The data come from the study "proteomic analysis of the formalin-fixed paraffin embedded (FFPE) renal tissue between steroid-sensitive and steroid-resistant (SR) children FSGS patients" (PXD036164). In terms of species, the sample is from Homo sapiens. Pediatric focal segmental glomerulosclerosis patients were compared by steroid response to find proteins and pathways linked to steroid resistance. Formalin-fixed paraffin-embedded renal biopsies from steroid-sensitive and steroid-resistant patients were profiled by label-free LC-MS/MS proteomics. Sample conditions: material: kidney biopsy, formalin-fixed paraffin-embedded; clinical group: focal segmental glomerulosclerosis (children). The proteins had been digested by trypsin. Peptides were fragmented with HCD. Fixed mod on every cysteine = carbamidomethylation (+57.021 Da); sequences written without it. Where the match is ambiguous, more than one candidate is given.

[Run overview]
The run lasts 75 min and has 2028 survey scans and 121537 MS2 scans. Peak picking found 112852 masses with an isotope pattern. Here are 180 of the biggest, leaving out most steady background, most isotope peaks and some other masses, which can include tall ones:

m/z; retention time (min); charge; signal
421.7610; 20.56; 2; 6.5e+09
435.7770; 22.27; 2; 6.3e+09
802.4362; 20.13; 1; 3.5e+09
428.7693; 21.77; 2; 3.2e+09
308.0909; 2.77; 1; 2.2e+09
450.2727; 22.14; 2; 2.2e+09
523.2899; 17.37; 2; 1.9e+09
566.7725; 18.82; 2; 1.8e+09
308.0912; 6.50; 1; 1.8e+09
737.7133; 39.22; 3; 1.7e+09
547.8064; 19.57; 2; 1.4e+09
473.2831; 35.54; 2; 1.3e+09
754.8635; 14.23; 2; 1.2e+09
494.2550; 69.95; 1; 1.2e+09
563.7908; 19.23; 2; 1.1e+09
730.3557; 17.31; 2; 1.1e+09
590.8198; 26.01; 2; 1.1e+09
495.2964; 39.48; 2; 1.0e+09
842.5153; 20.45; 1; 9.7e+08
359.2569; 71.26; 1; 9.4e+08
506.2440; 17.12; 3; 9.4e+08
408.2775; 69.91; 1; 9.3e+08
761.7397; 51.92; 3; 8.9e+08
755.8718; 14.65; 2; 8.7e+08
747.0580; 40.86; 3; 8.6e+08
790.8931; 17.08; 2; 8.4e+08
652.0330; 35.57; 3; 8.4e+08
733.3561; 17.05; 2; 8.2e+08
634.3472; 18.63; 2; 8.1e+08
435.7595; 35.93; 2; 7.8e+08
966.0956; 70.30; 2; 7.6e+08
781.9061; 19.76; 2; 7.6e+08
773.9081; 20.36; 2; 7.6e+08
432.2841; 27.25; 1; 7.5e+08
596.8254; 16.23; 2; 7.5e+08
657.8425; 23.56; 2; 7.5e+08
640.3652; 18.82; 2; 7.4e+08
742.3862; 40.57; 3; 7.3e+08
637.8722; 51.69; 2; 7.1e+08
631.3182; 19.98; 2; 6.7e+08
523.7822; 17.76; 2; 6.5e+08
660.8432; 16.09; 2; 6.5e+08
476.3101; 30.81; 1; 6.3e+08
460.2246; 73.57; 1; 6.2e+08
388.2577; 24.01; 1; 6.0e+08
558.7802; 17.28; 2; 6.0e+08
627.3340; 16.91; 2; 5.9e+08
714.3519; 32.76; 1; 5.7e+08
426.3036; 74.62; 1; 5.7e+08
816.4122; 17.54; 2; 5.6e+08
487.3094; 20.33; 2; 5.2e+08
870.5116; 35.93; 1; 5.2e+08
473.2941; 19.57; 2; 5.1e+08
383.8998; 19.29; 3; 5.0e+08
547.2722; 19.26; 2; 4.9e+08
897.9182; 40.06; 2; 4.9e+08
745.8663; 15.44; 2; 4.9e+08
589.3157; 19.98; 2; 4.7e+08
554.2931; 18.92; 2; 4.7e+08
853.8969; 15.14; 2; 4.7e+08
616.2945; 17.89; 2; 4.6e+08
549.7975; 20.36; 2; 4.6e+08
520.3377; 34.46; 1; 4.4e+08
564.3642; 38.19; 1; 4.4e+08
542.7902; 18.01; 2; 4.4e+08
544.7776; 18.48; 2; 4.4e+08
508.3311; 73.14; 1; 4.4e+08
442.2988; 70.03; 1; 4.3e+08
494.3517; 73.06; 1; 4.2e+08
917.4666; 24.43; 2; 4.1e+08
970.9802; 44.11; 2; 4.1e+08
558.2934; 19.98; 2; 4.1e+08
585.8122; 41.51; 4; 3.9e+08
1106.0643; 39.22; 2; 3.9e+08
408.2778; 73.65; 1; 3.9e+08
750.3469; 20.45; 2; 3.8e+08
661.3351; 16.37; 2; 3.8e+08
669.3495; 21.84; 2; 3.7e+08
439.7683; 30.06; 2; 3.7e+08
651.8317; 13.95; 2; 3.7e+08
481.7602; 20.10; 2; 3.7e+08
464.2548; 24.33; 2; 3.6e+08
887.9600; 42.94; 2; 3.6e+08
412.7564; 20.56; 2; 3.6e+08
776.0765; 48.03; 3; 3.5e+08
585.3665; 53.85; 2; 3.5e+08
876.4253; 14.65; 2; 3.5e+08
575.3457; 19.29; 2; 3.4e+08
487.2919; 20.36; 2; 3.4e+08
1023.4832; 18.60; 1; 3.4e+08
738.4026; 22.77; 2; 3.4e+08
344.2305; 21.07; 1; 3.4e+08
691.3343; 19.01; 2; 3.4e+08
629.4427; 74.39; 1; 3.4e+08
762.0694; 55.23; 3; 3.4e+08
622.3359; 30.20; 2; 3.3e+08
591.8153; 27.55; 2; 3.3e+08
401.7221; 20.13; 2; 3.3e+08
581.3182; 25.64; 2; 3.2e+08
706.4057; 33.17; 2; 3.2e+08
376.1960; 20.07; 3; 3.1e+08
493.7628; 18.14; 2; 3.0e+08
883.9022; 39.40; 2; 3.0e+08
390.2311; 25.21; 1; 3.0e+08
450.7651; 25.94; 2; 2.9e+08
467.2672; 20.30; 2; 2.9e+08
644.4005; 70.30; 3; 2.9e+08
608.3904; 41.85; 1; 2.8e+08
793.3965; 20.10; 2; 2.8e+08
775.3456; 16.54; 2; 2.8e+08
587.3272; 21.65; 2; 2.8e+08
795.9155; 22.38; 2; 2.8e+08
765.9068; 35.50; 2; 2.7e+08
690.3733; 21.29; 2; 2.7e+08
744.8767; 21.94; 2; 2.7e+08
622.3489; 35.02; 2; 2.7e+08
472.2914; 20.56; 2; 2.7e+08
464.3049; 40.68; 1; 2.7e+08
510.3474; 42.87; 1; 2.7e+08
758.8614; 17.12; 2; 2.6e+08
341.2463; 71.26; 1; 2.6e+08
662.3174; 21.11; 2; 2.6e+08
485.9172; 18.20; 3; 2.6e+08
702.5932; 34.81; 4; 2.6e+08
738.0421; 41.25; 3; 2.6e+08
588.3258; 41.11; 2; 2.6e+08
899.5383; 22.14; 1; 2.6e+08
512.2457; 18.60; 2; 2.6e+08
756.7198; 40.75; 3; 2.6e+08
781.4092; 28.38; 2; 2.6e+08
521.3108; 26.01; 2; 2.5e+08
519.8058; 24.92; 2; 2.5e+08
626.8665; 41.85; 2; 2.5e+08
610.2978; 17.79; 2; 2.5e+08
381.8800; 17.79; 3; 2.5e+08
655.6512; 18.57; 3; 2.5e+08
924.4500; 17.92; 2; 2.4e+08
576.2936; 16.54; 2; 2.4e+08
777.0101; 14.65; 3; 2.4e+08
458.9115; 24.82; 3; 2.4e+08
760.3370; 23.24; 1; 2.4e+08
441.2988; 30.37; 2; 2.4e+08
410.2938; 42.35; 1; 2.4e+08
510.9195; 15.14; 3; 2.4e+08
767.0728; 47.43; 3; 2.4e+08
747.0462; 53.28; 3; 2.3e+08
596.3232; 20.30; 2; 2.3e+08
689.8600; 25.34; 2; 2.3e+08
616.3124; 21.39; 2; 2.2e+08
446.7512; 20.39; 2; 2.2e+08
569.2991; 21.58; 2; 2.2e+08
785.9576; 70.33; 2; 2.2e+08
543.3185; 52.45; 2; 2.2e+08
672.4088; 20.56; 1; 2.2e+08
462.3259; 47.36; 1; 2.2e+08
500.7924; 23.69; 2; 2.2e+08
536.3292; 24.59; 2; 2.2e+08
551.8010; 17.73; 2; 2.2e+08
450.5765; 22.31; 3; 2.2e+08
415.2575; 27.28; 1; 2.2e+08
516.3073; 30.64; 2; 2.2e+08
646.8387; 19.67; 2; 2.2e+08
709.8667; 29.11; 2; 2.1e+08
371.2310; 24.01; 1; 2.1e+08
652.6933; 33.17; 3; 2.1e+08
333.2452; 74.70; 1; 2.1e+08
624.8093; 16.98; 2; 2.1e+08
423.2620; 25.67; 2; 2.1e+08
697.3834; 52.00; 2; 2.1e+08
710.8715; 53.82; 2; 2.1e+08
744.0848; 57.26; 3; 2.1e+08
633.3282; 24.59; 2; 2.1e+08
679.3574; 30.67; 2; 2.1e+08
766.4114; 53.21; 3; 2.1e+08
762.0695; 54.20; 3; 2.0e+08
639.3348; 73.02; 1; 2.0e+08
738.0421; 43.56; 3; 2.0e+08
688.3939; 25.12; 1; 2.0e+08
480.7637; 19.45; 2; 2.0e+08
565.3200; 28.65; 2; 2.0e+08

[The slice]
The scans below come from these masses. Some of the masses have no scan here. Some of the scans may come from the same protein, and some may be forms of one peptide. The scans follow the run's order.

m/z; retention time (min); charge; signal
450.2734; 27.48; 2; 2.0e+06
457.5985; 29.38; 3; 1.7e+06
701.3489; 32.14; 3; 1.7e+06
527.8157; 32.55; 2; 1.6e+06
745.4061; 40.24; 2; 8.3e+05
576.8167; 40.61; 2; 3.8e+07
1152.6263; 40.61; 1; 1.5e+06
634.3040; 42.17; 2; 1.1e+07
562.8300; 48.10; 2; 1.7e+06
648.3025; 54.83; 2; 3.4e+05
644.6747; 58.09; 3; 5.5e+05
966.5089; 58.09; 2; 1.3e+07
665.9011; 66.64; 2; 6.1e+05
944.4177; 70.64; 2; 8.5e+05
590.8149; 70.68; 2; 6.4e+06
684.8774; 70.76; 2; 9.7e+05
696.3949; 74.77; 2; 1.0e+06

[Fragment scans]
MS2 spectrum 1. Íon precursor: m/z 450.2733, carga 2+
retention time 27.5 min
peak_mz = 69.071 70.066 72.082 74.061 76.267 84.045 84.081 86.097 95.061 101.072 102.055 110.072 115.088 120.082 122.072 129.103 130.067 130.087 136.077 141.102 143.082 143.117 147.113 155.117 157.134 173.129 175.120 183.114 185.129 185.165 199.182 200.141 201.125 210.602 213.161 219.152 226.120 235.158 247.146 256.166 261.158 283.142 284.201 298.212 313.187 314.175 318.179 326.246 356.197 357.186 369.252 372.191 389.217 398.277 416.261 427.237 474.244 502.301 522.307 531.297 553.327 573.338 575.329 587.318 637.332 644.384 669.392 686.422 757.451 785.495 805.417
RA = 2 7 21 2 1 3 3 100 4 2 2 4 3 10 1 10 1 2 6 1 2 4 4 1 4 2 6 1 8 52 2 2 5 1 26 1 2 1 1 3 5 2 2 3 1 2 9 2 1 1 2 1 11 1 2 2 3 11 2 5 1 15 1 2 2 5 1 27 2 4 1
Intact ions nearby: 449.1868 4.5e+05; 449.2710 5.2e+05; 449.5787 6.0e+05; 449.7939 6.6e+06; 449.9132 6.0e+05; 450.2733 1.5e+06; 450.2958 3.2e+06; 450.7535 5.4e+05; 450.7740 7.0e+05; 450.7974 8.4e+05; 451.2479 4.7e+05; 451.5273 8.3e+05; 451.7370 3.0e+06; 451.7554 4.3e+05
Likeliest peptide: AALLDQIR
Confidence: 0.98
Competing matches: none found
Peaks accounted for:
  84.045 Imm-Q-NH3
  86.097 Imm-L/I
  101.072 Imm-Q
  115.088 a2
  143.082 b2
  175.120 y1
  256.166 b3
  298.212 int ALL
  314.175 y5-NH3^2
  369.252 b4
  416.261 y3
  531.297 y4
  644.384 y5
  757.451 y6

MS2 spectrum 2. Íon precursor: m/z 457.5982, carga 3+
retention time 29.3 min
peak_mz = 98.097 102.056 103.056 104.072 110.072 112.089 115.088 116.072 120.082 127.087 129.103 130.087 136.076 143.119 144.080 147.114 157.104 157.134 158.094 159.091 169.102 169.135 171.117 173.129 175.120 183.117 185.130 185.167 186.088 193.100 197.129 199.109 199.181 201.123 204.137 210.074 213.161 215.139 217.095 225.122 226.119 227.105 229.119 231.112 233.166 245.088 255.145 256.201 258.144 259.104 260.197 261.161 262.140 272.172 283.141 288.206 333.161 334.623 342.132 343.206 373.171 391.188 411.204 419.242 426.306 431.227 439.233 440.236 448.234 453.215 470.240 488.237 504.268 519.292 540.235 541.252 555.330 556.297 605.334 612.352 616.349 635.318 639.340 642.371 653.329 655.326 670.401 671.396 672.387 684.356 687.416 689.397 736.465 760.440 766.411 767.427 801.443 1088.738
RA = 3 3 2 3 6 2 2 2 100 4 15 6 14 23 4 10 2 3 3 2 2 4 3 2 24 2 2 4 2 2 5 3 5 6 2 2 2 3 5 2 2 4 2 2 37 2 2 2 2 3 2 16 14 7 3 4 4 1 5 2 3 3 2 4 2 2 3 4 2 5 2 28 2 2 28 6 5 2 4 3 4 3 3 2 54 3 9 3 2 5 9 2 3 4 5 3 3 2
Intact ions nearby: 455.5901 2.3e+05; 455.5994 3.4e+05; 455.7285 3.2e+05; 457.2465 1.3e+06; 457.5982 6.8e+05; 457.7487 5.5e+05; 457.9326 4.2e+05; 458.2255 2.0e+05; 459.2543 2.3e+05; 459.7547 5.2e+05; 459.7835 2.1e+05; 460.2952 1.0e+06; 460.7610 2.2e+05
Likeliest peptide: FNALK[Methyl]VPVPEDK
Confidence: 0.85
Competing matches: none found
Peaks accounted for:
  102.056 Imm-E
  120.082 Imm-F
  129.103 y1-H2O
  130.087 y1-NH3
  147.114 y1
  245.088 b2-NH3
  262.140 y2
  333.161 b3
  342.132 int PED
  373.171 y3-H2O
  391.188 y3
  426.306 int ALK[Methyl]V
  488.237 y4
  555.330 b10^2
  612.352 y11^2
  670.401 b6-NH3
  684.356 y6
  687.416 b6
  766.411 y7-NH3

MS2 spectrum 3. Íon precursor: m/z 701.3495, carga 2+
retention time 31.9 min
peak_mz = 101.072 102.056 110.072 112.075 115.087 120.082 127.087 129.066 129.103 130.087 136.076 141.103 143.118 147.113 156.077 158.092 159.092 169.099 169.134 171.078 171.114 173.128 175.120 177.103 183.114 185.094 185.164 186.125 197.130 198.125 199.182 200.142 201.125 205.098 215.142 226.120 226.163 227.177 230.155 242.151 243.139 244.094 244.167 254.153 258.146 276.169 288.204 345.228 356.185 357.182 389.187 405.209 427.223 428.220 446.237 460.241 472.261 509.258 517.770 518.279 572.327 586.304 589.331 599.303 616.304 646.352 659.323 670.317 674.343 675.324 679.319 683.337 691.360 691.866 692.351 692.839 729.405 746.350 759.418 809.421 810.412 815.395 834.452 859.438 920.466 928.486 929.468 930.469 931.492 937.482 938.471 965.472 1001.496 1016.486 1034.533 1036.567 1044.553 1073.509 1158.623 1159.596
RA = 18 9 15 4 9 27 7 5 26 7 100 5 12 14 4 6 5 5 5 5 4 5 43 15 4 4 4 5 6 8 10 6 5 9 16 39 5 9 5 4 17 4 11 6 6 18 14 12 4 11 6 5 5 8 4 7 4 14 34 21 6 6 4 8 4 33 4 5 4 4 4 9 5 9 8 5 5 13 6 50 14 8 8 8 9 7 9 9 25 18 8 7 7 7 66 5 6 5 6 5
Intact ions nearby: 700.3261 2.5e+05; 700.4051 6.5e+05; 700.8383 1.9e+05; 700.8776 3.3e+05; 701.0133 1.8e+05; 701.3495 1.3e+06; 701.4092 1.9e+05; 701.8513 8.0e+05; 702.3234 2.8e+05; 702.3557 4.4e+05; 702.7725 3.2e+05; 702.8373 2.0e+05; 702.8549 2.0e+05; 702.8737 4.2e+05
Likeliest peptide: GFYPQYGALETR
Confidence: 0.99
Competing matches: none found
Peaks accounted for:
  101.072 Imm-Q
  102.056 Imm-E
  120.082 Imm-F
  129.066 int GA
  136.076 Imm-Y
  158.092 y1-NH3
  175.120 y1
  177.103 a2
  198.125 int PQ-CO
  205.098 b2
  226.120 int PQ
  242.151 int GAL
  276.169 y2
  389.187 int YPQ
  405.209 y3
  460.241 y8-H2O^2
  509.258 y9-NH3^2
  517.770 y9^2
  589.331 y5
  599.303 y10^2
  646.352 y6
  692.351 parent-H2O^2
  692.839 parent-NH3^2
  809.421 y7
  920.466 y8-NH3
  937.482 y8
  1034.533 y9

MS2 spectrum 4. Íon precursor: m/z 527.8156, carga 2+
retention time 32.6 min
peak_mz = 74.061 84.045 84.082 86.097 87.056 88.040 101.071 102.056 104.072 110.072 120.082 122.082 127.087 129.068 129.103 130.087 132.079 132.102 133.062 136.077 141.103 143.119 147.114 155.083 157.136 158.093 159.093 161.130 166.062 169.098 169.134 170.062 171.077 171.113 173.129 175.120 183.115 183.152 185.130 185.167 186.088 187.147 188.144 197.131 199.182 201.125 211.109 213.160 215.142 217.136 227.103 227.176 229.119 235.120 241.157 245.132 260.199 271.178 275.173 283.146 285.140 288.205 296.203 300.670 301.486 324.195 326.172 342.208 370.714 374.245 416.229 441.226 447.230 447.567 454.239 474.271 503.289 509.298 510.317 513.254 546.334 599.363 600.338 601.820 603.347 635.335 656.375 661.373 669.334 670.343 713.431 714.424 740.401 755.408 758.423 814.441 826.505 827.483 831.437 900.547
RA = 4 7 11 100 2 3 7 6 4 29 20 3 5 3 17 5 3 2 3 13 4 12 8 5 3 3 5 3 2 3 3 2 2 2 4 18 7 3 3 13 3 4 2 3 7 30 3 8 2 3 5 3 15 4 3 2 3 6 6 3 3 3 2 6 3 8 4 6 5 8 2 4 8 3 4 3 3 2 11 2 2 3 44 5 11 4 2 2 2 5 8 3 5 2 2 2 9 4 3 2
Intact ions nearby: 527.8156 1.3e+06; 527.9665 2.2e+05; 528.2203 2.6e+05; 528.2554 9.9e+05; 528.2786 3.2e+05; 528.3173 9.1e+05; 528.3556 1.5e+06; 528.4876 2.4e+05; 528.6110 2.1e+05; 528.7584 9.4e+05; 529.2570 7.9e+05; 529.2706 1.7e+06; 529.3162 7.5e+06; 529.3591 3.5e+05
Likeliest peptide: EVLLPEVGAK
Confidence: 0.99
Competing matches: none found
Peaks accounted for:
  84.045 Imm-E-H2O
  84.082 Imm-K-NH3
  86.097 Imm-L/I
  102.056 a1
  129.103 y1-H2O
  130.087 y1-NH3
  147.114 y1
  201.125 a2
  211.109 b2-H2O
  229.119 b2
  275.173 y3
  300.670 y6^2
  324.195 b3-H2O
  326.172 int PEV
  342.208 b3
  374.245 y4
  503.289 y5
  600.338 y6
  713.431 y7
  826.505 y8

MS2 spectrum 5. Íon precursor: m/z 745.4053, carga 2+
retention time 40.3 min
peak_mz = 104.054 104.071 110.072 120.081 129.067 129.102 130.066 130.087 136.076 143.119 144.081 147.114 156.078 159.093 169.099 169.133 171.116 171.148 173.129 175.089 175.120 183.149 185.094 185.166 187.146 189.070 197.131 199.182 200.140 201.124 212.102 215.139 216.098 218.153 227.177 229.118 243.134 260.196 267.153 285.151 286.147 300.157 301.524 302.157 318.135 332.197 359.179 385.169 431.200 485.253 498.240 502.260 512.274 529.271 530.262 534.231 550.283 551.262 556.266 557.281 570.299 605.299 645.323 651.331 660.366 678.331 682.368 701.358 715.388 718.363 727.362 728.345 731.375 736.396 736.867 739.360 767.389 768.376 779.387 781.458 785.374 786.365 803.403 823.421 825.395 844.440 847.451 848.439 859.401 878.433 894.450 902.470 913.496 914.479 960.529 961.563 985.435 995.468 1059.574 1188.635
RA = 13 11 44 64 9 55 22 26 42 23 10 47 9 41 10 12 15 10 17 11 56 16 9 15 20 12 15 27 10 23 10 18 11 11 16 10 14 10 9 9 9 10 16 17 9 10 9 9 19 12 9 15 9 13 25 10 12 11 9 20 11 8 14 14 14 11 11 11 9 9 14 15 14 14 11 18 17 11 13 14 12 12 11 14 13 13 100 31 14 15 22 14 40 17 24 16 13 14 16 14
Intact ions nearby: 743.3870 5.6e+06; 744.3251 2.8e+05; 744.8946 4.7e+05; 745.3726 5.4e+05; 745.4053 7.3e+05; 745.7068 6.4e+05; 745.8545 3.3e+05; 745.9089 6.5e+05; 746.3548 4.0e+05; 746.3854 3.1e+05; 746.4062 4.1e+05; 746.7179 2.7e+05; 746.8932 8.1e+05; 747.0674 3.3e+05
Likeliest peptide: MGLEVIPVTSTTNK
Confidence: 0.99
Competing matches: none found
Peaks accounted for:
  104.054 Imm-M
  129.102 y1-H2O
  130.087 y1-NH3
  147.114 y1
  189.070 b2
  302.157 b3
  431.200 b4
  530.262 b5
  550.283 y5
  651.331 y6
  736.396 parent-H2O^2
  847.451 y8
  960.529 y9
  1188.635 y11

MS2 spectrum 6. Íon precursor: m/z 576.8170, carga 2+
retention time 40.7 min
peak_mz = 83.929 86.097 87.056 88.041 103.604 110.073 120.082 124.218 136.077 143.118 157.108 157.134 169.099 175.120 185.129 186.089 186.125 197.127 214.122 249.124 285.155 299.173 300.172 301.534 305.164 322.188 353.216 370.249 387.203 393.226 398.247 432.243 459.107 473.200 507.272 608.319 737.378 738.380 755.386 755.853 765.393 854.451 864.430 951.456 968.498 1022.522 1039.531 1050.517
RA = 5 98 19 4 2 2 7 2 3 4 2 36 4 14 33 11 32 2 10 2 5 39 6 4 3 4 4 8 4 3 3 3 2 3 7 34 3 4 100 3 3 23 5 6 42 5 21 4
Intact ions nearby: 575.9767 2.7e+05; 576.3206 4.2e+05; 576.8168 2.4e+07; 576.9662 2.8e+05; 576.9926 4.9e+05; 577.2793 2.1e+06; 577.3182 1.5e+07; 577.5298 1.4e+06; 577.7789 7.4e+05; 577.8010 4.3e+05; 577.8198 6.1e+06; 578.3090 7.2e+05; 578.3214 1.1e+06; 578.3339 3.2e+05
Likeliest peptide: IANVFTNAFR
Confidence: 0.99
Competing matches: none found
Peaks accounted for:
  86.097 Imm-L/I
  87.056 Imm-N
  120.082 Imm-F
  157.108 y1-H2O
  157.134 a2
  175.120 y1
  185.129 b2
  186.089 int AN
  249.124 int FT
  285.155 int ANV
  299.173 b3
  305.164 y2-NH3
  322.188 y2
  370.249 a4
  393.226 y3
  398.247 b4
  507.272 y4
  608.319 y5
  737.378 y6-H2O
  755.386 y6
  854.451 y7
  968.498 y8
  1022.522 y9-NH3
  1039.531 y9

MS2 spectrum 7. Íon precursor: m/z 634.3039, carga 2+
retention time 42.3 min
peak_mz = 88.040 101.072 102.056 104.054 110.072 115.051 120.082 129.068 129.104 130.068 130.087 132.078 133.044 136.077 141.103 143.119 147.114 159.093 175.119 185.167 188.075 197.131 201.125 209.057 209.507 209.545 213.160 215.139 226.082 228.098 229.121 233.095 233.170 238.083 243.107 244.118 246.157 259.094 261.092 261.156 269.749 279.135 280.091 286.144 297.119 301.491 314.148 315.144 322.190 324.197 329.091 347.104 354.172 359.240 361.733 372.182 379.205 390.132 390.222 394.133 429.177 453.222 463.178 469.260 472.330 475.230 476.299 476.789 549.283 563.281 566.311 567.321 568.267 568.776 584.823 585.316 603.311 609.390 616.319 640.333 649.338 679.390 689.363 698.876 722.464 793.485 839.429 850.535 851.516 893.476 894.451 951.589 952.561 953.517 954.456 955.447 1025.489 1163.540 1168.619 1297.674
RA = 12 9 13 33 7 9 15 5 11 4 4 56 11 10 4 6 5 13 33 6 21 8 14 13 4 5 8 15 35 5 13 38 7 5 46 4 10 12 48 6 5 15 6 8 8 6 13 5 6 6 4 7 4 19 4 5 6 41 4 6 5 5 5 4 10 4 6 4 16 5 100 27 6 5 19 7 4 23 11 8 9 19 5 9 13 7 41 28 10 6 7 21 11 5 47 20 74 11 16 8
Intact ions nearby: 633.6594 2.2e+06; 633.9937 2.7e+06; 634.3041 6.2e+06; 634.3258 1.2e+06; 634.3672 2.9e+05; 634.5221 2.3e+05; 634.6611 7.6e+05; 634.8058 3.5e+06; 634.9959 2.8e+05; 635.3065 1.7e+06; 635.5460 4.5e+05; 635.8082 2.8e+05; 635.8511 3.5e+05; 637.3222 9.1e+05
Likeliest peptide: NQADCIPFFR
Confidence: 0.99
Competing matches: none found
Peaks accounted for:
  88.040 Imm-D
  101.072 Imm-Q
  120.082 Imm-F
  133.044 Imm-C(cam)
  175.119 y1
  226.082 b2-NH3
  243.107 b2
  297.119 b3-NH3
  314.148 b3
  322.190 y2
  347.104 int ADC
  429.177 b4
  469.260 y3
  549.283 y4-NH3
  566.311 y4
  568.267 y9-H2O^2
  568.776 y9-NH3^2
  679.390 y5
  839.429 y6
  954.456 y7
  1025.489 y8
Likely interfering peptide: MEEIVEGCTGALHILAR (3+), giving y2 246.157, b2 261.092, y3 359.240, b3 390.132, y4 472.330, y5 609.390, y8 850.535, y12 1297.674

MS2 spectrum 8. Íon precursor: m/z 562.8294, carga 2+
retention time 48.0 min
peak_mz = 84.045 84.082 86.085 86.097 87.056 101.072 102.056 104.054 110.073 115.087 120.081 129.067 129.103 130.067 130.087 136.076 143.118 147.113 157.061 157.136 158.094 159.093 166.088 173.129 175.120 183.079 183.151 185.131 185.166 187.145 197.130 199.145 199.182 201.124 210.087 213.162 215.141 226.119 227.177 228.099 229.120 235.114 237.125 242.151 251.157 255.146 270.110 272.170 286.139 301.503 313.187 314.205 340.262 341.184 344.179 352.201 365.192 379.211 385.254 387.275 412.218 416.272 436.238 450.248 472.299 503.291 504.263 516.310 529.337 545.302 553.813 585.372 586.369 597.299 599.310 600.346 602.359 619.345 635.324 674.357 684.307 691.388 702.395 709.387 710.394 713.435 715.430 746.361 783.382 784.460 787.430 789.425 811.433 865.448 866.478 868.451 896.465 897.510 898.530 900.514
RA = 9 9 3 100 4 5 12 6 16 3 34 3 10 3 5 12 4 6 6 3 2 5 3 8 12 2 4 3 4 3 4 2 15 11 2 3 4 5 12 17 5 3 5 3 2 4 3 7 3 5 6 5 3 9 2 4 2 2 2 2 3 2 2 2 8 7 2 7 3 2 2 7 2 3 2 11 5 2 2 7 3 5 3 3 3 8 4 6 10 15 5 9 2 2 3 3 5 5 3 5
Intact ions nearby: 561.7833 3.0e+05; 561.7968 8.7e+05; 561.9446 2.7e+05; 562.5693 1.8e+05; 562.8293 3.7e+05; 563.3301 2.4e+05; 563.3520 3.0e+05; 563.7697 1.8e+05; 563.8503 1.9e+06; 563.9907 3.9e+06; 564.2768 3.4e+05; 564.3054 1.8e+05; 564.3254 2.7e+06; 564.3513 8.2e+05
Likeliest peptide: [Formyl]-QALAQISLPR
Confidence: 0.90
Competing matches: none found
Peaks accounted for:
  84.045 Imm-Q-NH3
  86.097 Imm-L/I
  101.072 Imm-Q
  129.067 a1
  157.061 b1
  158.094 y1-NH3
  175.120 y1
  210.087 b2-H2O
  228.099 b2
  255.146 y2-NH3
  272.170 y2
  313.187 a3
  341.184 b3
  385.254 y3
  412.218 b4
  553.813 parent-H2O^2
  585.372 y5
  713.435 y6
  784.460 y7

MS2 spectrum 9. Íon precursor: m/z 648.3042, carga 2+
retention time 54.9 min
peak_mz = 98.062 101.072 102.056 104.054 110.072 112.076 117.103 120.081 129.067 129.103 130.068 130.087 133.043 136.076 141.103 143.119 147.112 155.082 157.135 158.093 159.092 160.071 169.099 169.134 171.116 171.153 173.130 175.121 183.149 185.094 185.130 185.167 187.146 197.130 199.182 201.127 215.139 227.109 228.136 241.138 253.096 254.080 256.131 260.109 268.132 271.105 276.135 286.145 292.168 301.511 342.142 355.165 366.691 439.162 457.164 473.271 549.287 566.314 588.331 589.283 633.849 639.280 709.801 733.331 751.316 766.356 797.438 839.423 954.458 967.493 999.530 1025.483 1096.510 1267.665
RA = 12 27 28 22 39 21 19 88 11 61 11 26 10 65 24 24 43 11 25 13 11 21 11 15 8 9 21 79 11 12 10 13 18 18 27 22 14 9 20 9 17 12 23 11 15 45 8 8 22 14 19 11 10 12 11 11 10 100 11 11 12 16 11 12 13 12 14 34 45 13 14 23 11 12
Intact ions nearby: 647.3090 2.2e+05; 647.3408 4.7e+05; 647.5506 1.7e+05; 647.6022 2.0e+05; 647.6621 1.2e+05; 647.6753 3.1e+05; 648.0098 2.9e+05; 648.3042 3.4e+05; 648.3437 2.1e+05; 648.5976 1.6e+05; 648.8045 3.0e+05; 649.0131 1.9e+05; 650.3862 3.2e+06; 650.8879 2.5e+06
Compared with scan 7, this peptide measures about 28.00 Da heavier. The peaks in common include that scan's y1, y4, y6, y7 and y8. Moved by the same mass: scan 7's b2 to 271.105, b3 to 342.142.
Likeliest peptide: [Formyl]-NQADCIPFFR
Confidence: 0.85
Competing matches: none found
Peaks accounted for:
  101.072 Imm-Q
  120.081 Imm-F
  133.043 Imm-C(cam)
  158.093 y1-NH3
  175.121 y1
  253.096 b2-H2O
  254.080 b2-NH3
  271.105 b2
  342.142 b3
  439.162 b4-H2O
  457.164 b4
  549.287 y4-NH3
  566.314 y4
  639.280 parent-H2O^2
  839.423 y6
  954.458 y7
  1025.483 y8

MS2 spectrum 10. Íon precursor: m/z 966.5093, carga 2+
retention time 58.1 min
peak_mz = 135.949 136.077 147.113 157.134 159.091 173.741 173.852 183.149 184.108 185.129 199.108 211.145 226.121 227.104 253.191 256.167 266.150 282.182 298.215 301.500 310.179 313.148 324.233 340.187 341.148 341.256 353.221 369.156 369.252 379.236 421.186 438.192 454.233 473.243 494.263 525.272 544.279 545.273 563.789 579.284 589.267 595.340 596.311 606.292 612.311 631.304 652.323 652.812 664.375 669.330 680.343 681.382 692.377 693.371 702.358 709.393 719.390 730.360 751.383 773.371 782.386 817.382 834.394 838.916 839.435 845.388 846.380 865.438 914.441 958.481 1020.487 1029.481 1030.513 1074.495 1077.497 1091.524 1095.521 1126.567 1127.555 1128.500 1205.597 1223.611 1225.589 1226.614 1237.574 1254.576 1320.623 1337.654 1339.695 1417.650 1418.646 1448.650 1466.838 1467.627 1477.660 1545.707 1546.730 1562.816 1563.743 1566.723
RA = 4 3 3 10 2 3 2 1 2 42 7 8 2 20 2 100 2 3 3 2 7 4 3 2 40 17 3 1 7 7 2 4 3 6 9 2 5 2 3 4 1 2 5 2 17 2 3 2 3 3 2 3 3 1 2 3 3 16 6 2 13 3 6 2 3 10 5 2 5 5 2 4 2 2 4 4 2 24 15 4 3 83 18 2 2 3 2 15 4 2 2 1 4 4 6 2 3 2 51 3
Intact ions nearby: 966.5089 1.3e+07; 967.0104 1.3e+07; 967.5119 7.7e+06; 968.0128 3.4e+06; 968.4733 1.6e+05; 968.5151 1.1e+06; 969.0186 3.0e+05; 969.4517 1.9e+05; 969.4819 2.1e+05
Likeliest peptide: LAALPENPPAIDWAYYK
Confidence: 0.99
Competing matches: none found
Peaks accounted for:
  136.077 Imm-Y
  147.113 y1
  157.134 a2
  159.091 Imm-W
  183.149 int LP-CO
  185.129 b2
  199.108 int PE-CO
  211.145 int LP
  227.104 int PE
  256.167 b3
  266.150 int PPA
  282.182 int ALP
  310.179 y2
  340.187 int LPE
  341.148 int PEN
  341.256 a4
  353.221 int AALP
  369.252 b4
  379.236 int PPAI
  421.186 int WAY
  454.233 int LPEN
  473.243 y3
  494.263 int PPAID
  544.279 y4
  563.789 y9^2
  595.340 b6
  606.292 int PENPPA
  612.311 y10^2
  669.330 y11^2
  680.343 int PPAIDW
  709.393 b7
  730.360 y5
  773.371 y13-H2O^2
  782.386 y13^2
  838.916 y14^2
  845.388 y6
  865.438 y15-H2O^2
  958.481 y7
  1126.567 y9
  1205.597 y10-H2O
  1223.611 y10
  1320.623 y11-NH3
  1337.654 y11
  1546.730 y13-NH3
  1563.743 y13

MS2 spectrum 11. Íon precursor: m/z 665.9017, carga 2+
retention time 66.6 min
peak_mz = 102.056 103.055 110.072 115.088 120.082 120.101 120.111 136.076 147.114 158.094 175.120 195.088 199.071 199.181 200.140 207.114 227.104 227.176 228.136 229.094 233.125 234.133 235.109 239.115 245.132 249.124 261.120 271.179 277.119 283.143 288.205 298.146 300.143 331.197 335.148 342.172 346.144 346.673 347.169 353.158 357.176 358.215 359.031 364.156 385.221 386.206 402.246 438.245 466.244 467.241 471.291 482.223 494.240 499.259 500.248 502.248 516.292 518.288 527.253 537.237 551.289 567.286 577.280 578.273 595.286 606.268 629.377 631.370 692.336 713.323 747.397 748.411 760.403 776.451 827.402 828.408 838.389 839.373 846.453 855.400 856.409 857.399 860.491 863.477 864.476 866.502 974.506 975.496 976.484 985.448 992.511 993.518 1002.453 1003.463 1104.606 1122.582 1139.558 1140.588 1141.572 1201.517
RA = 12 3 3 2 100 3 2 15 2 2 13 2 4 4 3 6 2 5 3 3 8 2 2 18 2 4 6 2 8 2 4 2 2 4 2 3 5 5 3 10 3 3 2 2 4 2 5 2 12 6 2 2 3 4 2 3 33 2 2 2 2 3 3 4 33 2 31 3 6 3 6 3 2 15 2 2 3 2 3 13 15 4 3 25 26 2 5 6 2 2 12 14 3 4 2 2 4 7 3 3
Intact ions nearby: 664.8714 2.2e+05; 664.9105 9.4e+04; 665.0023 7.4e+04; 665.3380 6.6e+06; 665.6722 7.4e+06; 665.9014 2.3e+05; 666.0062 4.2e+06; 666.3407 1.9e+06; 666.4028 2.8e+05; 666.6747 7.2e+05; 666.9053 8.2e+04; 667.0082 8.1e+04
Likeliest peptide: LLMLLPVGYPSK
Confidence: 0.90
Competing matches: none found
Peaks accounted for:
  136.076 Imm-Y
  147.114 y1
  199.181 a2
  227.176 b2
  331.197 y3
  358.215 b3
  471.291 b4
  551.289 y5
  747.397 y7
  860.491 y8
  1104.606 y10
Likely interfering peptide: THNLEPYFESFINNLR (3+), giving y1 175.120, b2 239.115, y2 288.205, b3 353.158, y3 402.246, y4 516.292, b5 595.286, b6 692.336, b7 855.400, y7 863.477, y8 992.511

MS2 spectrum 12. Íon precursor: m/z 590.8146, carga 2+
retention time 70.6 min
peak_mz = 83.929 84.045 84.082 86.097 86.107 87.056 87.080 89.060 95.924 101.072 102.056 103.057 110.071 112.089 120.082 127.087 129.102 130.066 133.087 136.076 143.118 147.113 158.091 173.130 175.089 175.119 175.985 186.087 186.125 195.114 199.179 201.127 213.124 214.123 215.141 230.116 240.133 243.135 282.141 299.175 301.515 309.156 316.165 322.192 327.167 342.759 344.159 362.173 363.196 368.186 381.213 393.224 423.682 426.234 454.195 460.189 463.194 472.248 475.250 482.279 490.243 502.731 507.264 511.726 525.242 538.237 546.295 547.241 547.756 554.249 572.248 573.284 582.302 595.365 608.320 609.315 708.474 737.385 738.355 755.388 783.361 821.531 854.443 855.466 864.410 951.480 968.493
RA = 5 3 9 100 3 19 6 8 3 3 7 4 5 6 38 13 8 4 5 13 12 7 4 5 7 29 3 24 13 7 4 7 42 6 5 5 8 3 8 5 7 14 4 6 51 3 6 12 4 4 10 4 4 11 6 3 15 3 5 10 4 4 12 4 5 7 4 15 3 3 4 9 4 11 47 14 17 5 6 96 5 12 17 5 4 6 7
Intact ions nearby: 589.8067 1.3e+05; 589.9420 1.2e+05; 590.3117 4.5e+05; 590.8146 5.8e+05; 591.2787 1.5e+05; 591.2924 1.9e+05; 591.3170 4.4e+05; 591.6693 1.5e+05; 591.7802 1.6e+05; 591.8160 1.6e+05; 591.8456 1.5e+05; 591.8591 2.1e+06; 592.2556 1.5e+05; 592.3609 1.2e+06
Against scan 6, the neutral mass is about 28.00 Da heavier. The peaks in common include scan 6's y1, y2, y3, y4, y5, y6, y7 and y8. Moved by the same mass: scan 6's b2 to 213.124, b3 to 327.167, b4 to 426.234.
Likeliest peptide: [Formyl]-IANVFTNAFR
Confidence: 0.85
Competing matches: none found
Peaks accounted for:
  86.097 Imm-L/I
  87.056 Imm-N
  120.082 Imm-F
  158.091 y1-NH3
  175.119 y1
  186.087 int AN
  195.114 b2-H2O
  213.124 b2
  299.175 a3
  309.156 b3-H2O
  322.192 y2
  327.167 b3
  393.224 y3
  426.234 b4
  490.243 y4-NH3
  507.264 y4
  582.302 parent-NH3^2
  608.320 y5
  737.385 y6-H2O
  738.355 y6-NH3
  755.388 y6
  854.443 y7
  951.480 y8-NH3
  968.493 y8

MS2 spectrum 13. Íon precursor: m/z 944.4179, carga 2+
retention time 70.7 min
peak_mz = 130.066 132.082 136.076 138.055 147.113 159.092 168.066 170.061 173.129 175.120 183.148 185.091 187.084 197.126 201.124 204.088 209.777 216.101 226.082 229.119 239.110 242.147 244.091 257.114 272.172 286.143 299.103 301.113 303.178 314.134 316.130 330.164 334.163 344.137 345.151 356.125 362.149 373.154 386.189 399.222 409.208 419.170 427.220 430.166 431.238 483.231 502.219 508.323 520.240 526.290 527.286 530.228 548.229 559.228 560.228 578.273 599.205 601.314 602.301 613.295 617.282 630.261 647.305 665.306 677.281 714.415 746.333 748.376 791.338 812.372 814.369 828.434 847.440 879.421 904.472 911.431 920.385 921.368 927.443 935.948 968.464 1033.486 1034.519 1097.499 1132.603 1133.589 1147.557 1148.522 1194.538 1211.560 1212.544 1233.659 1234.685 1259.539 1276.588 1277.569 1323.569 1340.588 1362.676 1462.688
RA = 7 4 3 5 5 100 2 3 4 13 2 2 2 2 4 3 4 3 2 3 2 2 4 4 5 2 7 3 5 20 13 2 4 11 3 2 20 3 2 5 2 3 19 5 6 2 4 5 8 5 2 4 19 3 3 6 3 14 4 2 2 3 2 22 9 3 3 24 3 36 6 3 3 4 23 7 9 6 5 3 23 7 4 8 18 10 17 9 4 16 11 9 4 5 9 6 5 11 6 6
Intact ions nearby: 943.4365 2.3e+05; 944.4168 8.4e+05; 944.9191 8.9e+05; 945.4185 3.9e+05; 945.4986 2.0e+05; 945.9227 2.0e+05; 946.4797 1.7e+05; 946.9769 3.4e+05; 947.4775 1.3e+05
Likeliest peptide: [Formyl]-FWWENEGVFSM[Oxidation]QQR
Confidence: 0.85
Competing matches: none found
Peaks accounted for:
  159.092 Imm-W
  175.120 y1
  226.082 int EN-H2O
  244.091 int EN
  286.143 int EGV
  301.113 int NEG
  303.178 y2
  316.130 int WE
  344.137 b2-H2O
  362.149 b2
  431.238 y3
  520.240 a3
  530.228 b3-H2O
  548.229 b3
  578.273 y4
  647.305 y5-H2O
  665.306 y5
  677.281 b4
  748.376 y6-CH4SO
  812.372 y6
  847.440 y7-CH4SO
  911.431 y7
  968.464 y8
  1097.499 y9
  1147.557 y10-CH4SO
  1194.538 y10-NH3
  1211.560 y10
  1276.588 y11-CH4SO
  1323.569 y11-NH3
  1340.588 y11

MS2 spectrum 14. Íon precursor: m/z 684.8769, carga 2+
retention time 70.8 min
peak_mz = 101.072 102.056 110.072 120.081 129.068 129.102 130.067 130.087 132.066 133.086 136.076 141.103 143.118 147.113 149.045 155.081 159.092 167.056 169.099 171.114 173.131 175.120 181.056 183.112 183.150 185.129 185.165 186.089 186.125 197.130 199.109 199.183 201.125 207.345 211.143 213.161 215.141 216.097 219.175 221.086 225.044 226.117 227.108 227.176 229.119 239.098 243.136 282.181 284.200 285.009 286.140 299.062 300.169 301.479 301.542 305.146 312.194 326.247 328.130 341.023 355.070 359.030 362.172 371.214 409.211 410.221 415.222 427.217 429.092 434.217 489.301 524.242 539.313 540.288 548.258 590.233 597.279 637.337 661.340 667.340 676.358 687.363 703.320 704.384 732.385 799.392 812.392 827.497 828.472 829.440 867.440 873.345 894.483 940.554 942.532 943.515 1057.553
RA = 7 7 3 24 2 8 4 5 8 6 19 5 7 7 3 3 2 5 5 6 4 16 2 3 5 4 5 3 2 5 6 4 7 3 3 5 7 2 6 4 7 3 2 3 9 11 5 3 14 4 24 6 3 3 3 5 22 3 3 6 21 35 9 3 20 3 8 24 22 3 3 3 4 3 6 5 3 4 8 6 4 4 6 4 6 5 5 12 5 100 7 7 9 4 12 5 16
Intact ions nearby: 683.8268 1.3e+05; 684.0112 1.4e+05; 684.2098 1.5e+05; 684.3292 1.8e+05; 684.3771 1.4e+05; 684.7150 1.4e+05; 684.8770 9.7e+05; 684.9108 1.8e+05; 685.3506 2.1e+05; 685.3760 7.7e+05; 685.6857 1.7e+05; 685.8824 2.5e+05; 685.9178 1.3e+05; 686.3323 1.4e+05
Likeliest peptide: [Formyl]-IGLDLPALNMQR
Confidence: 0.85
Competing matches: none found
Peaks accounted for:
  101.072 Imm-Q
  171.114 a2
  175.120 y1
  199.109 b2
  282.181 int LPA
  284.200 a3
  286.140 int GLD
  312.194 b3
  409.211 b4-H2O
  415.222 y7^2
  427.217 b4
  434.217 y3
  548.258 y4
  661.340 y5
  676.358 parent-NH3^2
  732.385 y6
  829.440 y7
  942.532 y8
  1057.553 y9

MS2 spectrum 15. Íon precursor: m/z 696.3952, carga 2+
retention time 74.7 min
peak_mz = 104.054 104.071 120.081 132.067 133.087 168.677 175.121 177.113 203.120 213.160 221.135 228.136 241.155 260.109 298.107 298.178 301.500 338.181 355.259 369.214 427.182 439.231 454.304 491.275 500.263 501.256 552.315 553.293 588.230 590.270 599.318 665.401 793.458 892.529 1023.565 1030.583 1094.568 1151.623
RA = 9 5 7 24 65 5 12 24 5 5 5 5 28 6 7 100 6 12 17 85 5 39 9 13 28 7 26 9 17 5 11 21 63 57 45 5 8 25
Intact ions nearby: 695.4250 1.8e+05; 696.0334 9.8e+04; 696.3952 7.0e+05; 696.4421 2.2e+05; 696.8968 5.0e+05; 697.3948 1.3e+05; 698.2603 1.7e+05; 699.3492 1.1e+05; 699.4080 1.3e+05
Likeliest peptide: [Formyl]-IVGAMVQIITYR
Confidence: 0.90
Competing matches: none found
Peaks accounted for:
  104.054 Imm-M
  175.121 y1
  213.160 a2
  228.136 int VQ
  241.155 b2
  260.109 int GAM
  298.178 b3
  338.181 y2
  369.214 b4
  439.231 y3
  454.304 int VQII
  500.263 b5
  552.315 y4
  599.318 b6
  665.401 y5
  793.458 y6
  892.529 y7
  1023.565 y8
  1151.623 y10

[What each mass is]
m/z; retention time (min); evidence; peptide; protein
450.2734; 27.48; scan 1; AALLDQIR; WASL
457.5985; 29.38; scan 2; FNALK[Methyl]VPVPEDK; ATP5PD
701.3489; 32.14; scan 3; GFYPQYGALETR; KANK2
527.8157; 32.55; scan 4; EVLLPEVGAK; MOGS
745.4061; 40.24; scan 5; MGLEVIPVTSTTNK; FIP1L1
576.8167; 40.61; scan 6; IANVFTNAFR; MPO
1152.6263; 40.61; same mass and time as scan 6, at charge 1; IANVFTNAFR; MPO
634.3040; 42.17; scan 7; NQADCIPFFR; MPO
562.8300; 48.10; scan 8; [Formyl]-QALAQISLPR; MPO
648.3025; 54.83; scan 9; [Formyl]-NQADCIPFFR; MPO
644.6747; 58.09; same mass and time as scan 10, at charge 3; LAALPENPPAIDWAYYK; ATP5PD
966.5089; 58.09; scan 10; LAALPENPPAIDWAYYK; ATP5PD
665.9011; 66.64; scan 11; LLMLLPVGYPSK; IYD
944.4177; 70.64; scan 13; [Formyl]-FWWENEGVFSM[Oxidation]QQR; MPO
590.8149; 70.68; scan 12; [Formyl]-IANVFTNAFR; MPO
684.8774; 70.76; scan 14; [Formyl]-IGLDLPALNMQR; MPO
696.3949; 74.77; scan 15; [Formyl]-IVGAMVQIITYR; MPO

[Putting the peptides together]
- Scans 2 and 10: 2 peptides of ATP synthase peripheral stalk subunit d, mitochondrial (ATP5PD, O75947). These scans cover residues 42-58 and 74-85 of its 161 residues.
- Scans 6, 7, 8, 9, 12, 13, 14 and 15: 6 peptides of Myeloperoxidase (MPO, P05164). These scans cover residues 305-314, 449-460, 490-499, 579-590 and 678-701 of its 745 residues.